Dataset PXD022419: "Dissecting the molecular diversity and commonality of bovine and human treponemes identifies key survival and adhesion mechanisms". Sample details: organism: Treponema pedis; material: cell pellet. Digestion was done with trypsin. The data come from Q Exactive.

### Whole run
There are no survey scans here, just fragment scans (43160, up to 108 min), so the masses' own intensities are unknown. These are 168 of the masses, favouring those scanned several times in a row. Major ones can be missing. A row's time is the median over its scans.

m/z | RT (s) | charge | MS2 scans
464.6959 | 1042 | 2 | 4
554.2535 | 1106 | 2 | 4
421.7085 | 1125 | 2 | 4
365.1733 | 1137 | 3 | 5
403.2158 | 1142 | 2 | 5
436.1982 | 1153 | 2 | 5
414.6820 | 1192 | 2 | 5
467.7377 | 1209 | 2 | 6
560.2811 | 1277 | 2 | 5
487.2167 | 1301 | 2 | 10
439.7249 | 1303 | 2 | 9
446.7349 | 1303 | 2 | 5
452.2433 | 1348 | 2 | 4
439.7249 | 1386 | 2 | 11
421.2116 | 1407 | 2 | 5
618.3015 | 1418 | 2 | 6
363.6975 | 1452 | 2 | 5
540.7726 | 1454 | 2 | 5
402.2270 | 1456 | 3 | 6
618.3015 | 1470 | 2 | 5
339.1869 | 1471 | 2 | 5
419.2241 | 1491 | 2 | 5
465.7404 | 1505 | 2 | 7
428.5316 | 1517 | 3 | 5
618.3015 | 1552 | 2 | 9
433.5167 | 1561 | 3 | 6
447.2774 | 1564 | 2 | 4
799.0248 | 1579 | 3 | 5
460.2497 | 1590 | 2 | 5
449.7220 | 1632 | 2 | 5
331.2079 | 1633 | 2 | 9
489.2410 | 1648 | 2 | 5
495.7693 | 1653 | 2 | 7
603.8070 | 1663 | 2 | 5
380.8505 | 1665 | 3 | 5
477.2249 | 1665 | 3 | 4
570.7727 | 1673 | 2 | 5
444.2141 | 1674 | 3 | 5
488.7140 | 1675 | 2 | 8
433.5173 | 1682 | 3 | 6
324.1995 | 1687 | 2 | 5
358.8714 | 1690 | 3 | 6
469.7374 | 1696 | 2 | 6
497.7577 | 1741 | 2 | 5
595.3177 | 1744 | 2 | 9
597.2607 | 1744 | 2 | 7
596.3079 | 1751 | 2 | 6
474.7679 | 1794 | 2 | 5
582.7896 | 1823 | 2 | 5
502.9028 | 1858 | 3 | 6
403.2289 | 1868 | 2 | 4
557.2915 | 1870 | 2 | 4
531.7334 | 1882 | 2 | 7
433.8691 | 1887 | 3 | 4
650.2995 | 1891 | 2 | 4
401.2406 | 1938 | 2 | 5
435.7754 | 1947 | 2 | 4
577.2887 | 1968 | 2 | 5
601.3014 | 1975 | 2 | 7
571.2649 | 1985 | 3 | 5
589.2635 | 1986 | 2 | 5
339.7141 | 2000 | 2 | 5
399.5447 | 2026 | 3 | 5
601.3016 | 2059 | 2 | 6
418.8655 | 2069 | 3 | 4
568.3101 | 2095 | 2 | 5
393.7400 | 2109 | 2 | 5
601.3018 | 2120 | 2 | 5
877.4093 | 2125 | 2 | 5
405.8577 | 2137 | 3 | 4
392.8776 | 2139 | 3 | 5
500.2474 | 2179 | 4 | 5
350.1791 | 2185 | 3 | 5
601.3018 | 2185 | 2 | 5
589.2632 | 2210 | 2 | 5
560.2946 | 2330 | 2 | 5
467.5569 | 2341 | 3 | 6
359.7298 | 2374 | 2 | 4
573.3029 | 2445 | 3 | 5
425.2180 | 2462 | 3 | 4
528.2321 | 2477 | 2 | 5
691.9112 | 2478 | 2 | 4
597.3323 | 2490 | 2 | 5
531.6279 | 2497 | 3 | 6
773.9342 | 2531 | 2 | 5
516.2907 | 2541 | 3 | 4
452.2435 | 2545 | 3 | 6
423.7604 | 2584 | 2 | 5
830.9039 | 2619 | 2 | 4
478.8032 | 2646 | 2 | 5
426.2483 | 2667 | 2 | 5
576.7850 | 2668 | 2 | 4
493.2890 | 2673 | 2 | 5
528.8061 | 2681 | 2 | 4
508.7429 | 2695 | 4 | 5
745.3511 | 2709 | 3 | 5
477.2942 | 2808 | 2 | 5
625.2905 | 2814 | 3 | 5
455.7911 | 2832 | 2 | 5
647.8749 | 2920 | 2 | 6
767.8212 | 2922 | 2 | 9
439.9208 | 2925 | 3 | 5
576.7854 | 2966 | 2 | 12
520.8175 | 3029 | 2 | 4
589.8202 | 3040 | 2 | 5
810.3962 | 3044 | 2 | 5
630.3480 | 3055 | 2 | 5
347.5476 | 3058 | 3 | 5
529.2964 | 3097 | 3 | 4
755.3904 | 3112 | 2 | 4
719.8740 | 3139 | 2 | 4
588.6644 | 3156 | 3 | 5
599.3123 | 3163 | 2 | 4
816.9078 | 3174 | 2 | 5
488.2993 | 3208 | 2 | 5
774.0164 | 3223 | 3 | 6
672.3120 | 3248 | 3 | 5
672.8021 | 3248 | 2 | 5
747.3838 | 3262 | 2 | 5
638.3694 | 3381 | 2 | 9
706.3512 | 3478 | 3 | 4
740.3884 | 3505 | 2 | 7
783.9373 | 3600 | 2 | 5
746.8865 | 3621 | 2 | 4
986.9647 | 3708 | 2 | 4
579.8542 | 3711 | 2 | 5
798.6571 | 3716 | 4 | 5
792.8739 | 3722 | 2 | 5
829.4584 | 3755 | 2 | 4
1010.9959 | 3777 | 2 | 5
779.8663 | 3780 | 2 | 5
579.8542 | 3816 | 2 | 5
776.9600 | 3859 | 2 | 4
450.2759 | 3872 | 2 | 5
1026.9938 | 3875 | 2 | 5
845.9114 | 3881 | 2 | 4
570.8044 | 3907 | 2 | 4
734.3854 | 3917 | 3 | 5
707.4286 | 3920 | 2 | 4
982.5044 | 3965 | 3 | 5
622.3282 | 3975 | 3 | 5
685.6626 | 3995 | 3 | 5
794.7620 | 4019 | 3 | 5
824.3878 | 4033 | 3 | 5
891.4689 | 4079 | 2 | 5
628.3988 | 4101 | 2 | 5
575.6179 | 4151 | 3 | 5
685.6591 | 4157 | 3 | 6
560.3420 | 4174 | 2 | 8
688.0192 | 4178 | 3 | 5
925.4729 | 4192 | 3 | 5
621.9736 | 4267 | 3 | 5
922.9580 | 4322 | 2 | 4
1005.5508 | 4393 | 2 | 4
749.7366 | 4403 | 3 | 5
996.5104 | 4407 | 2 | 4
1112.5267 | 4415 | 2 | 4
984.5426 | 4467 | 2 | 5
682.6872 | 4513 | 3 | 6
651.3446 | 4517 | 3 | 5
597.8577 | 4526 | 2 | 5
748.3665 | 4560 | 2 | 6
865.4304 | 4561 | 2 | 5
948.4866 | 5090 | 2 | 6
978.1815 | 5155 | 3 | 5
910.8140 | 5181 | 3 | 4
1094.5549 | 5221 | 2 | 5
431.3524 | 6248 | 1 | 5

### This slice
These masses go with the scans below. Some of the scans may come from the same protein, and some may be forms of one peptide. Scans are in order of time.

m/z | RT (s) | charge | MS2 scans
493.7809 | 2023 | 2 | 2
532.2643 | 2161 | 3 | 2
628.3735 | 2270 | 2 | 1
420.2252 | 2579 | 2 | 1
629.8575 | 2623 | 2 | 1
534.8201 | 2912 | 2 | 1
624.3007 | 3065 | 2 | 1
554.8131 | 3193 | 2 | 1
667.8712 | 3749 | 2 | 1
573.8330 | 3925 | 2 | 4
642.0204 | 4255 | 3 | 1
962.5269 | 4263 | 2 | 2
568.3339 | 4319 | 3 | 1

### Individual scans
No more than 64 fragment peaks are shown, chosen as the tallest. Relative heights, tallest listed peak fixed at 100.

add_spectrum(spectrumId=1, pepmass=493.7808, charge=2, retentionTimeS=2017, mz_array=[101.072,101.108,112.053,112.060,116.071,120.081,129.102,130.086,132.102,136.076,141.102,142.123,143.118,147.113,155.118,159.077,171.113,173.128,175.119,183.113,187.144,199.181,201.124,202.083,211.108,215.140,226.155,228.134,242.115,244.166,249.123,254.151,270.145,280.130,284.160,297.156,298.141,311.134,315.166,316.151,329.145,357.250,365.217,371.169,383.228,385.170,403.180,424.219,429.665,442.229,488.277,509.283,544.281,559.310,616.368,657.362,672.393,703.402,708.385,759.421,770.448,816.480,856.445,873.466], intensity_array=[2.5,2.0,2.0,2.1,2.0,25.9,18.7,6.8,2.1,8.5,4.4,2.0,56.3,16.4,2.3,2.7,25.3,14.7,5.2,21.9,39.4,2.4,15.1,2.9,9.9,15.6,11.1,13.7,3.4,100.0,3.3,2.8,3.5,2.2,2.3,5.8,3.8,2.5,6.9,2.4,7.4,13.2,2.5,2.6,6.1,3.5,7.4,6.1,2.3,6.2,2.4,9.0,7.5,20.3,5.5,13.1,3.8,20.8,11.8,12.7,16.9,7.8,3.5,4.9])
Assignments: 147.113 [y(1) +K], 244.166 [y(2) +P], 357.250 [y(3) +L], 559.310 [y(5) +SD], 672.393 [y(6) +I], 759.421 [y(7) +S], 873.466 [y(8) +N], 228.134 [b(2) +LN], 315.166 [b(3) +S], 129.102 [y(1)-18], 130.086 [y(1)-17], 226.155 [y(2)-18], 856.445 [y(8)-17], 211.108 [b(2)-17], 297.156 [b(3)-18], 298.141 [b(3)-17], 316.151 [int(ISD)], 403.180 [int(SISD)], 101.108 [K immonium]
Hits:
- LNSISDLPK - 99%

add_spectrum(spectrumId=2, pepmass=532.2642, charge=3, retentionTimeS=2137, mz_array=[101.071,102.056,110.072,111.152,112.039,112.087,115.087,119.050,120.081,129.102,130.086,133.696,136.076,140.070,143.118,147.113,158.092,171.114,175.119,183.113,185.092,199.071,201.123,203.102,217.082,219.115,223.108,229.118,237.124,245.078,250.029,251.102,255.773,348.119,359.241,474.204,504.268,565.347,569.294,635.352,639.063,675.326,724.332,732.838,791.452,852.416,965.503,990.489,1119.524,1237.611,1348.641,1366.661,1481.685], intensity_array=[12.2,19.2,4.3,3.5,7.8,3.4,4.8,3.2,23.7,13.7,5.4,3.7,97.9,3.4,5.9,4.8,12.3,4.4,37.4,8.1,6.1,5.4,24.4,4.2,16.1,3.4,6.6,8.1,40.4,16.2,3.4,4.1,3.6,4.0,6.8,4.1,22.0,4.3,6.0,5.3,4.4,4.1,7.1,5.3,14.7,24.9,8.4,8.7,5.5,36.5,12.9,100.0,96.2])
Assignments: 175.119 [y(1) +R], 359.241 [y(3) +LA], 635.352 [y(5) +FE], 791.452 [y(6) +R], 504.268 [y(8)^2 +SE], 1237.611 [y(10) +TE], 1366.661 [y(11) +E], 1481.685 [y(12) +D], 229.118 [b(2) +LD], 158.092 [y(1)-17], 1348.641 [y(11)-18], 732.838 [y(12)-17^2], 201.123 [a(2)], 199.071 [int(ES-18)], 217.082 [int(ES)], 245.078 [int(DE)], 102.056 [E immonium], 112.087 [R-17 immonium], 120.081 [F immonium]
Hits:
- LDETESERFELAR - 99%

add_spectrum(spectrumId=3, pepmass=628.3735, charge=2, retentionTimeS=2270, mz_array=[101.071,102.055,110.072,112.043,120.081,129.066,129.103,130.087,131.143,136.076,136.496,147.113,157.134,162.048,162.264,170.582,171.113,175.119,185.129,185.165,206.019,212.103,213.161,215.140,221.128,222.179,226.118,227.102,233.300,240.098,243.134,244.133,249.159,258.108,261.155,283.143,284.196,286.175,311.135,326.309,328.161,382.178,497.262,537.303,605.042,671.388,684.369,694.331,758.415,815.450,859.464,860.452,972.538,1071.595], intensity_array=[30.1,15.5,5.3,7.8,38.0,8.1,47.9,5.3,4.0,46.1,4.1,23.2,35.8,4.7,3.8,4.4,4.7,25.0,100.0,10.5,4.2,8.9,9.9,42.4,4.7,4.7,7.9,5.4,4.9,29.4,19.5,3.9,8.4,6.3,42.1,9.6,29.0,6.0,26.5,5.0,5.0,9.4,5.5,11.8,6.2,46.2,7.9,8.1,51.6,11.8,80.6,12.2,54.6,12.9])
Assignments: 175.119 [y(1) +R], 671.388 [y(7)], 758.415 [y(8) +S], 859.464 [y(9) +T], 972.538 [y(10) +I], 185.129 [b(2) +IA], 284.196 [b(3) +V], 157.134 [a(2)], 101.071 [int(GA-28)], 129.066 [int(GA)], 171.113 [int(AV)], 185.165 [int(VI-28)], 213.161 [int(VI)], 215.140 [int(IT)]
Hits:
- IAVITSPTGAAVR - 99%

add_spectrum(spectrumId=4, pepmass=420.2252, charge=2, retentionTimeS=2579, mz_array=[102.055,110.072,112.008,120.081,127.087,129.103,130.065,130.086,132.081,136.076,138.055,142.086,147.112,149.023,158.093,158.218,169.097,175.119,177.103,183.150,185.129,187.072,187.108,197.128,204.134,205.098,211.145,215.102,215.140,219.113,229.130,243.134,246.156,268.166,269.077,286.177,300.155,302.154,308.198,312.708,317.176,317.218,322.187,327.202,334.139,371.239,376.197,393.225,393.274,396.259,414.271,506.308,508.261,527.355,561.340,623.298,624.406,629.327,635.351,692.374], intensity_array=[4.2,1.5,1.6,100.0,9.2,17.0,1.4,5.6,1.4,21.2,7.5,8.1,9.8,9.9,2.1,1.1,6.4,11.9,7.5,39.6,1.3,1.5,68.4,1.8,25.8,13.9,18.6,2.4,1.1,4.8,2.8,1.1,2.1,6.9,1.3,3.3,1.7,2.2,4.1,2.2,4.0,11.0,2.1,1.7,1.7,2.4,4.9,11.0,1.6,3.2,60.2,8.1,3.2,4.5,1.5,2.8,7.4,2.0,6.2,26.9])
Assignments: 175.119 [y(1) +R], 246.156 [y(2) +A], 393.225 [y(3) +F], 506.308 [y(4) +I], 635.351 [y(5) +E], 692.374 [y(6) +G], 205.098 [b(2) +FG], 334.139 [b(3) +E], 158.093 [y(1)-17], 229.130 [y(2)-17], 376.197 [y(3)-17], 177.103 [a(2)], 300.155 [int(GEI)], 102.055 [E immonium], 120.081 [F immonium]
Hits:
- FGEIFAR - 99%
Looks chimeric with: DVPLPLGK, 2+, precursor 419.76. Ions: 147.112 [y(1)], 204.134 [y(2)], 215.102 [b(2)], 317.218 [y(3)], 414.271 [y(4)], 527.355 [y(5)], 624.406 [y(6)]

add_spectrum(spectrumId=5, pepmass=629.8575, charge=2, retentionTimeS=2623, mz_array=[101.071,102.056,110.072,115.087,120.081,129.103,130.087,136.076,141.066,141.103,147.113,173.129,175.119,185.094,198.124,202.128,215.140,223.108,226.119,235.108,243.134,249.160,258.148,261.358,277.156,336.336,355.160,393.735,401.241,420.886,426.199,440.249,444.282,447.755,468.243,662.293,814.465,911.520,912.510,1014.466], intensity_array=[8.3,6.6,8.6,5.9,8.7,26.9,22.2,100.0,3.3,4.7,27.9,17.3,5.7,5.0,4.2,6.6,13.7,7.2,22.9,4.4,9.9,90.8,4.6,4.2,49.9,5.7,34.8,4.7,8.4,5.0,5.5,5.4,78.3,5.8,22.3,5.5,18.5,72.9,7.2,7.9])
Assignments: 147.113 [y(1) +K], 444.282 [y(4) +PSI], 814.465 [y(7) +QEI], 911.520 [y(8) +P], 277.156 [b(2) +LY], 129.103 [y(1)-18], 130.087 [y(1)-17], 447.755 [y(8)-17^2], 249.160 [a(2)], 185.094 [int(PS)], 198.124 [int(PQ-28)], 215.140 [int(EI-28)], 226.119 [int(PQ)], 235.108 [int(YA)], 243.134 [int(EI)], 355.160 [int(PQE)], 426.199 [int(APQE)], 468.243 [int(PQEI)], 101.071 [Q immonium], 102.056 [E immonium], 136.076 [Y immonium]
Hits:
- LYAPQEIPSIK - 99%

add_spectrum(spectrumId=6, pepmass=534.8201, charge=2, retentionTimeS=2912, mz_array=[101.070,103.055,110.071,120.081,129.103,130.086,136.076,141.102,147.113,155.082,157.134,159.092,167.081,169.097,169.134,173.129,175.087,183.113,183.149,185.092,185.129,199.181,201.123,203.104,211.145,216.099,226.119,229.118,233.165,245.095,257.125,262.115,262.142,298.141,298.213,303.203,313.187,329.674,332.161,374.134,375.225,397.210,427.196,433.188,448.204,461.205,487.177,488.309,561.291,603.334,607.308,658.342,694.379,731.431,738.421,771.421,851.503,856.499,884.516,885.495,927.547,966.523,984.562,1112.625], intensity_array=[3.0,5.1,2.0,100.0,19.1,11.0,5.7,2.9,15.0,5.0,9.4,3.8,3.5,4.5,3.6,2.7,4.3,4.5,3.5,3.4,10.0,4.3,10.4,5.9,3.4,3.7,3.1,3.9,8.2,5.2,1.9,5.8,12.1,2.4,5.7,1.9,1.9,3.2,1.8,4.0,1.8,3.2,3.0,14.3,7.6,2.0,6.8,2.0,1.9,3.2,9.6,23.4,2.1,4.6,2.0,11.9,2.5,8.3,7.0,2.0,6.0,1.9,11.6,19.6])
Assignments: 147.113 [y(1) +K], 262.142 [y(2) +D], 448.204 [y(4) +GE], 561.291 [y(5) +L], 658.342 [y(6) +P], 329.674 [y(6)^2], 771.421 [y(7) +I], 884.516 [y(8) +I], 185.129 [b(2) +AL], 298.213 [b(3) +I], 129.103 [y(1)-18], 130.086 [y(1)-17], 157.134 [a(2)], 397.210 [int(PLGE)]
Hits:
- ALIIPLGEDK - 99%
Looks chimeric with: FNEVGAGPVKDLIDK, 3+, precursor 534.62. Ions: 375.225 [y(3)], 488.309 [y(4)], 603.334 [y(5)], 731.431 [y(6)], 927.547 [y(8)]

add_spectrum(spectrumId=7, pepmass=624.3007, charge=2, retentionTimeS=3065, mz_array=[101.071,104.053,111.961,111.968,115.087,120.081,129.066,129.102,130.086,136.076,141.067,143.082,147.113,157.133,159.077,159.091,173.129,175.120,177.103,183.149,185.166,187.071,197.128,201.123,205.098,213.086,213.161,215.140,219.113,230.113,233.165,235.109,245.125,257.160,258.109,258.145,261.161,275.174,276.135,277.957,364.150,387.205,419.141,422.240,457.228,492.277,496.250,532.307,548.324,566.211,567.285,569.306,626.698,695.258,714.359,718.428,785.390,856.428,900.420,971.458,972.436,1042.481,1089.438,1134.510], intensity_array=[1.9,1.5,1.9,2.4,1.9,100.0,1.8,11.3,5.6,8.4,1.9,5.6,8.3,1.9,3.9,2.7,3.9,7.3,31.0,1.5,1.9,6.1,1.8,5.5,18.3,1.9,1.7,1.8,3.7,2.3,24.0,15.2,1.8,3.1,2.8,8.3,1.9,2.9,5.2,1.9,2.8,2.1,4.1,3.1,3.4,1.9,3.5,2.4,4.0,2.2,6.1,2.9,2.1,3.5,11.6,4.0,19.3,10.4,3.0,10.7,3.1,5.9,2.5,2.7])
Assignments: 147.113 [y(1) +K], 275.174 [y(2) +Q], 422.240 [y(3) +F], 569.306 [y(4) +F], 785.390 [y(6) +TD], 900.420 [y(7) +D], 1134.510 [y(9) +FS], 261.161 [b(2) +IF], 129.102 [y(1)-18], 130.086 [y(1)-17], 257.160 [y(2)-18], 258.145 [y(2)-17], 233.165 [a(2)], 235.109 [int(FS)], 364.150 [int(TDF)], 419.141 [int(SDTD)], 101.071 [Q immonium], 120.081 [F immonium]
Hits:
- IFSDTDFFQK - 98%
Looks chimeric with: GFADAAFASFSR, 2+, precursor 623.80. Ions: 175.120 [y(1)], 205.098 [b(2)], 276.135 [b(3)], 496.250 [y(4)], 714.359 [y(6)], 856.428 [y(8)], 971.458 [y(9)]

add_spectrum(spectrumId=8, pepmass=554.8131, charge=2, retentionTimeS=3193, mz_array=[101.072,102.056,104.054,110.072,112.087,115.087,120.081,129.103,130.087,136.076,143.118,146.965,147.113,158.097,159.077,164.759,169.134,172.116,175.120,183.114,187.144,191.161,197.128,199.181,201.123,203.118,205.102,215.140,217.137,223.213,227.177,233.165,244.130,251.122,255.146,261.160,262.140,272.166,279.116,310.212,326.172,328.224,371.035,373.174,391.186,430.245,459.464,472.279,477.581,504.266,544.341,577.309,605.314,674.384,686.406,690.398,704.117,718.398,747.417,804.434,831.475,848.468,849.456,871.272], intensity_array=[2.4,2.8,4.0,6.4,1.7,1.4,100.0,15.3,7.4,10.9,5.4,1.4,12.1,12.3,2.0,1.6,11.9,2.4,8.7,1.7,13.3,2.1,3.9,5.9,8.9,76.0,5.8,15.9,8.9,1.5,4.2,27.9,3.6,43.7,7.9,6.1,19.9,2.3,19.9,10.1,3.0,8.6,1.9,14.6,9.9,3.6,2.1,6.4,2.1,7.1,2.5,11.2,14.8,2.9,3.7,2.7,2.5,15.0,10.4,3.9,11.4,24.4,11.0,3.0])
Assignments: 175.120 [y(1) +R], 430.245 [y(4) +GTP], 577.309 [y(5) +F], 690.398 [y(6) +L], 747.417 [y(7) +G], 848.468 [y(8) +T], 261.160 [b(2) +FI], 255.146 [y(2)-17], 472.279 [y(9)-18^2], 718.398 [b(7)-18], 233.165 [a(2)], 112.087 [R-17 immonium], 120.081 [F immonium]
Hits:
- FITGLFGTPR - 99%

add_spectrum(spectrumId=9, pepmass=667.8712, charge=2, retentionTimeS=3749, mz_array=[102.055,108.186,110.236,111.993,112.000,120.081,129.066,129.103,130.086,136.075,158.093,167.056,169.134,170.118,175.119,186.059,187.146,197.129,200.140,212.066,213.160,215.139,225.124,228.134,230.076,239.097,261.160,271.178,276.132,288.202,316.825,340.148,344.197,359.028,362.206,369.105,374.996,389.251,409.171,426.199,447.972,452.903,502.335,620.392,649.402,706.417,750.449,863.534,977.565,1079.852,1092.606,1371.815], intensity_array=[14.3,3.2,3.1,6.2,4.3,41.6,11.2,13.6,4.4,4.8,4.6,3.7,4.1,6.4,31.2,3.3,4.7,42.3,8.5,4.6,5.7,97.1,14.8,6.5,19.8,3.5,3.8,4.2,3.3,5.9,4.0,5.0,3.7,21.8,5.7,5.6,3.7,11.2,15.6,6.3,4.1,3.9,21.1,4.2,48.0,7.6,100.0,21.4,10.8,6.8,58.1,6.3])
Assignments: 175.119 [y(1) +R], 288.202 [y(2) +L], 389.251 [y(3) +T], 502.335 [y(4) +L], 649.402 [y(5) +F], 750.449 [y(6) +T], 863.534 [y(7) +L], 1092.606 [y(9) +DN], 158.093 [y(1)-17], 271.178 [y(2)-17], 225.124 [b(2)-18], 340.148 [b(3)-18], 102.055 [a(1)], 215.139 [a(2)], 200.140 [int(NL-28)], 228.134 [int(NL)], 230.076 [int(DN)], 261.160 [int(FL)], 344.197 [int(LTF-18)], 362.206 [int(LTF)], 120.081 [F immonium]
Hits:
- EIDNLTFLTLR - 99%

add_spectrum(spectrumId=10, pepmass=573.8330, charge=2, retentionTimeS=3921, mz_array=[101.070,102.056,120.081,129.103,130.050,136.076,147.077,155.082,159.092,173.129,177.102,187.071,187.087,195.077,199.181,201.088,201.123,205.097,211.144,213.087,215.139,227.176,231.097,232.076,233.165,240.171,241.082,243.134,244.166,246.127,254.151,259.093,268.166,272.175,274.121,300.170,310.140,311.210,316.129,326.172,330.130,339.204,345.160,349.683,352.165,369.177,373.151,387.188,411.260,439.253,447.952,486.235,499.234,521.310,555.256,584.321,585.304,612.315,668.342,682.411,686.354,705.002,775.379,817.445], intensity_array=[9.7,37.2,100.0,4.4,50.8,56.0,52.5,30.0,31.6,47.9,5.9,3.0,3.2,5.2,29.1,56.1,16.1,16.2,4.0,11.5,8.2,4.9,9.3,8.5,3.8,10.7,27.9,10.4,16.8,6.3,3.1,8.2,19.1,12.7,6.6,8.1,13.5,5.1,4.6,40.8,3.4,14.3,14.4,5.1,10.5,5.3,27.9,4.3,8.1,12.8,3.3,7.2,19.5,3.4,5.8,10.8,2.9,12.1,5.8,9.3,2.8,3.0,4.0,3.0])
Assignments: 244.166 [y(2) +PK], 682.411 [y(6)], 205.097 [b(2) +FG], 352.165 [b(3) +F], 129.103 [y(1)-18], 187.087 [b(2)-18], 177.102 [a(2)], 120.081 [F immonium]
Hits:
- FGFLPLDIPK - 90%

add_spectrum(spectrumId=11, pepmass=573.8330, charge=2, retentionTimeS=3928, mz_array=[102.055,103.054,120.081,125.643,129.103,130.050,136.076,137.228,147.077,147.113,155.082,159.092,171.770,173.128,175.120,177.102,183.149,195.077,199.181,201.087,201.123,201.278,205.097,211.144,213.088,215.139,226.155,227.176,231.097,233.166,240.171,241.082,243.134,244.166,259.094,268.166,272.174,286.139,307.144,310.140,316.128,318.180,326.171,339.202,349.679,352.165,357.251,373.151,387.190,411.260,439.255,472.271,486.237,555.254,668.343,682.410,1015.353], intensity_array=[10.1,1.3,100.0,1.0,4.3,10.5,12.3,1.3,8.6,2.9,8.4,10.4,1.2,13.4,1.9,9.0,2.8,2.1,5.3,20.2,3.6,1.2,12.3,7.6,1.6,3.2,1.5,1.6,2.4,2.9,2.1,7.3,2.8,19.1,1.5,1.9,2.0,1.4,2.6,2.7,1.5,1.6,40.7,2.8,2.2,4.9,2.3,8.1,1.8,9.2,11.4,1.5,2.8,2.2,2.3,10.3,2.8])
Same precursor as scan 10 and at about the same time. Recurring here: that scan's b(2), b(3), y(2) and y(6).
Assignments: 147.113 [y(1) +K], 244.166 [y(2) +P], 357.251 [y(3) +I], 472.271 [y(4) +D], 682.410 [y(6) +PL], 205.097 [b(2) +FG], 352.165 [b(3) +F], 129.103 [y(1)-18], 226.155 [y(2)-18], 177.102 [a(2)], 318.180 [int(GFL)], 326.171 [int(PLD)], 439.255 [int(LPLD)], 120.081 [F immonium]
Hits:
- FGFLPLDIPK - 99%

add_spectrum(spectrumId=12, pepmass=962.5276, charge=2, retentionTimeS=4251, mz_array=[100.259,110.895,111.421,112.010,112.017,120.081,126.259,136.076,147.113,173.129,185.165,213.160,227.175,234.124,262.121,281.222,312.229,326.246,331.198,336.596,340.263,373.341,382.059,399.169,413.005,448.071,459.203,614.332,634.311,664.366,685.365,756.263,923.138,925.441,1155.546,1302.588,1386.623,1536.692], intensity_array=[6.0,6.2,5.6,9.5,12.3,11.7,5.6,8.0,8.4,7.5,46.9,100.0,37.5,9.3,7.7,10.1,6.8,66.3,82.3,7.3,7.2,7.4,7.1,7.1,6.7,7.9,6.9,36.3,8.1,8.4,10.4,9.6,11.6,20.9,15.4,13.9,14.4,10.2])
Assignments: 147.113 [y(1) +K], 331.198 [y(3) +PS], 614.332 [y(5) +PW], 685.365 [y(6) +A], 213.160 [b(2) +VL], 326.246 [b(3) +L], 185.165 [a(2)], 227.175 [int(LL)], 340.263 [int(LLL)]
Hits:
- VLLLVTDLEQDAPWPSK - 90%

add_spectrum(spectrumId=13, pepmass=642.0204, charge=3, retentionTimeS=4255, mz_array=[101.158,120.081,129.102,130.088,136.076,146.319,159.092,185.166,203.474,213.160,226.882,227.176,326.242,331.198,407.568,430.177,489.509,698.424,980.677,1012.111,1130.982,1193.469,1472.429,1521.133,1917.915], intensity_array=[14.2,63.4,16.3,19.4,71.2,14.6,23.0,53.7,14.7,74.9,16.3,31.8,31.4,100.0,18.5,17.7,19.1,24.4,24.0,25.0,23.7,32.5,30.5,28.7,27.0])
Same neutral mass as scan 12, in a different charge state and at about the same time. The peaks in common include scan 12's b(2), b(3) and y(3).
Assignments: 331.198 [y(3) +PSK], 213.160 [b(2) +VL], 326.242 [b(3) +L], 129.102 [y(1)-18], 130.088 [y(1)-17], 185.166 [a(2)], 159.092 [W immonium]
Hits:
- VLLLVTDLEQDAPWPSK - 60%

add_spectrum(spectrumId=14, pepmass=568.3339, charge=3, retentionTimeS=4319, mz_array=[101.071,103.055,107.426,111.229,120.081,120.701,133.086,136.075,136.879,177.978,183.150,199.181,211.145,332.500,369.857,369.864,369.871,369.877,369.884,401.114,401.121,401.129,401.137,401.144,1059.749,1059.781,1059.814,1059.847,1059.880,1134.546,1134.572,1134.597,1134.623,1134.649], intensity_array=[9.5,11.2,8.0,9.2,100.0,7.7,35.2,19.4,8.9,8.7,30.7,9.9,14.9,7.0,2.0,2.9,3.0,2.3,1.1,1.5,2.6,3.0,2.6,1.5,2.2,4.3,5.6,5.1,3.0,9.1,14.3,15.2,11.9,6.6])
Assignments: none
Hits: no peptide assigned

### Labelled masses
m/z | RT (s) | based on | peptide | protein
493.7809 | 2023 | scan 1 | LNSISDLPK | Transcriptional regulator (S5ZR81)
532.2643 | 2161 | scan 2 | LDETESERFELAR | Transcriptional regulator (S5ZR81)
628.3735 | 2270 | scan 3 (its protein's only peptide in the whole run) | IAVITSPTGAAVR | xseA (rests on one peptide)
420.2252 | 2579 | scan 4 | FGEIFAR | V-type ATPase 116 kDa subunit (S6A038)
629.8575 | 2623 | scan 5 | LYAPQEIPSIK | V-type ATPase 116 kDa subunit (S6A038)
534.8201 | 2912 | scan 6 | ALIIPLGEDK | V-type ATPase 116 kDa subunit (S6A038)
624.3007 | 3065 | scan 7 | IFSDTDFFQK | V-type ATPase 116 kDa subunit (S6A038)
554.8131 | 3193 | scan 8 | FITGLFGTPR | V-type ATPase 116 kDa subunit (S6A038)
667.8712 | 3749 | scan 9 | EIDNLTFLTLR | V-type ATPase 116 kDa subunit (S6A038)
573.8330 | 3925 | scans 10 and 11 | FGFLPLDIPK | V-type ATPase 116 kDa subunit (S6A038)
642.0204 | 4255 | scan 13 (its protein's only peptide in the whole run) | VLLLVTDLEQDAPWPSK (uncertain) | VWFA domain-containing protein (S5ZJ48), if the peptide is right (rests on one peptide)
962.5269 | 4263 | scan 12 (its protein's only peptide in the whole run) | VLLLVTDLEQDAPWPSK | VWFA domain-containing protein (S5ZJ48) (rests on one peptide)
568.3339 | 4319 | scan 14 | not assigned | -

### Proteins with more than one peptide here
- Scans 1 and 2: 2 peptides of Transcriptional regulator (TPE_0037, S5ZR81, Treponema pedis). These scans cover residues 162-183 of its 183 residues.
- Scans 4, 5, 6, 7, 8, 9, 10 and 11: 7 peptides of V-type ATPase 116 kDa subunit (TPE_1523, S6A038, Treponema pedis). These scans cover residues 50-56, 90-99, 130-140, 160-169, 191-200, 299-309 and 425-434 of its 658 residues.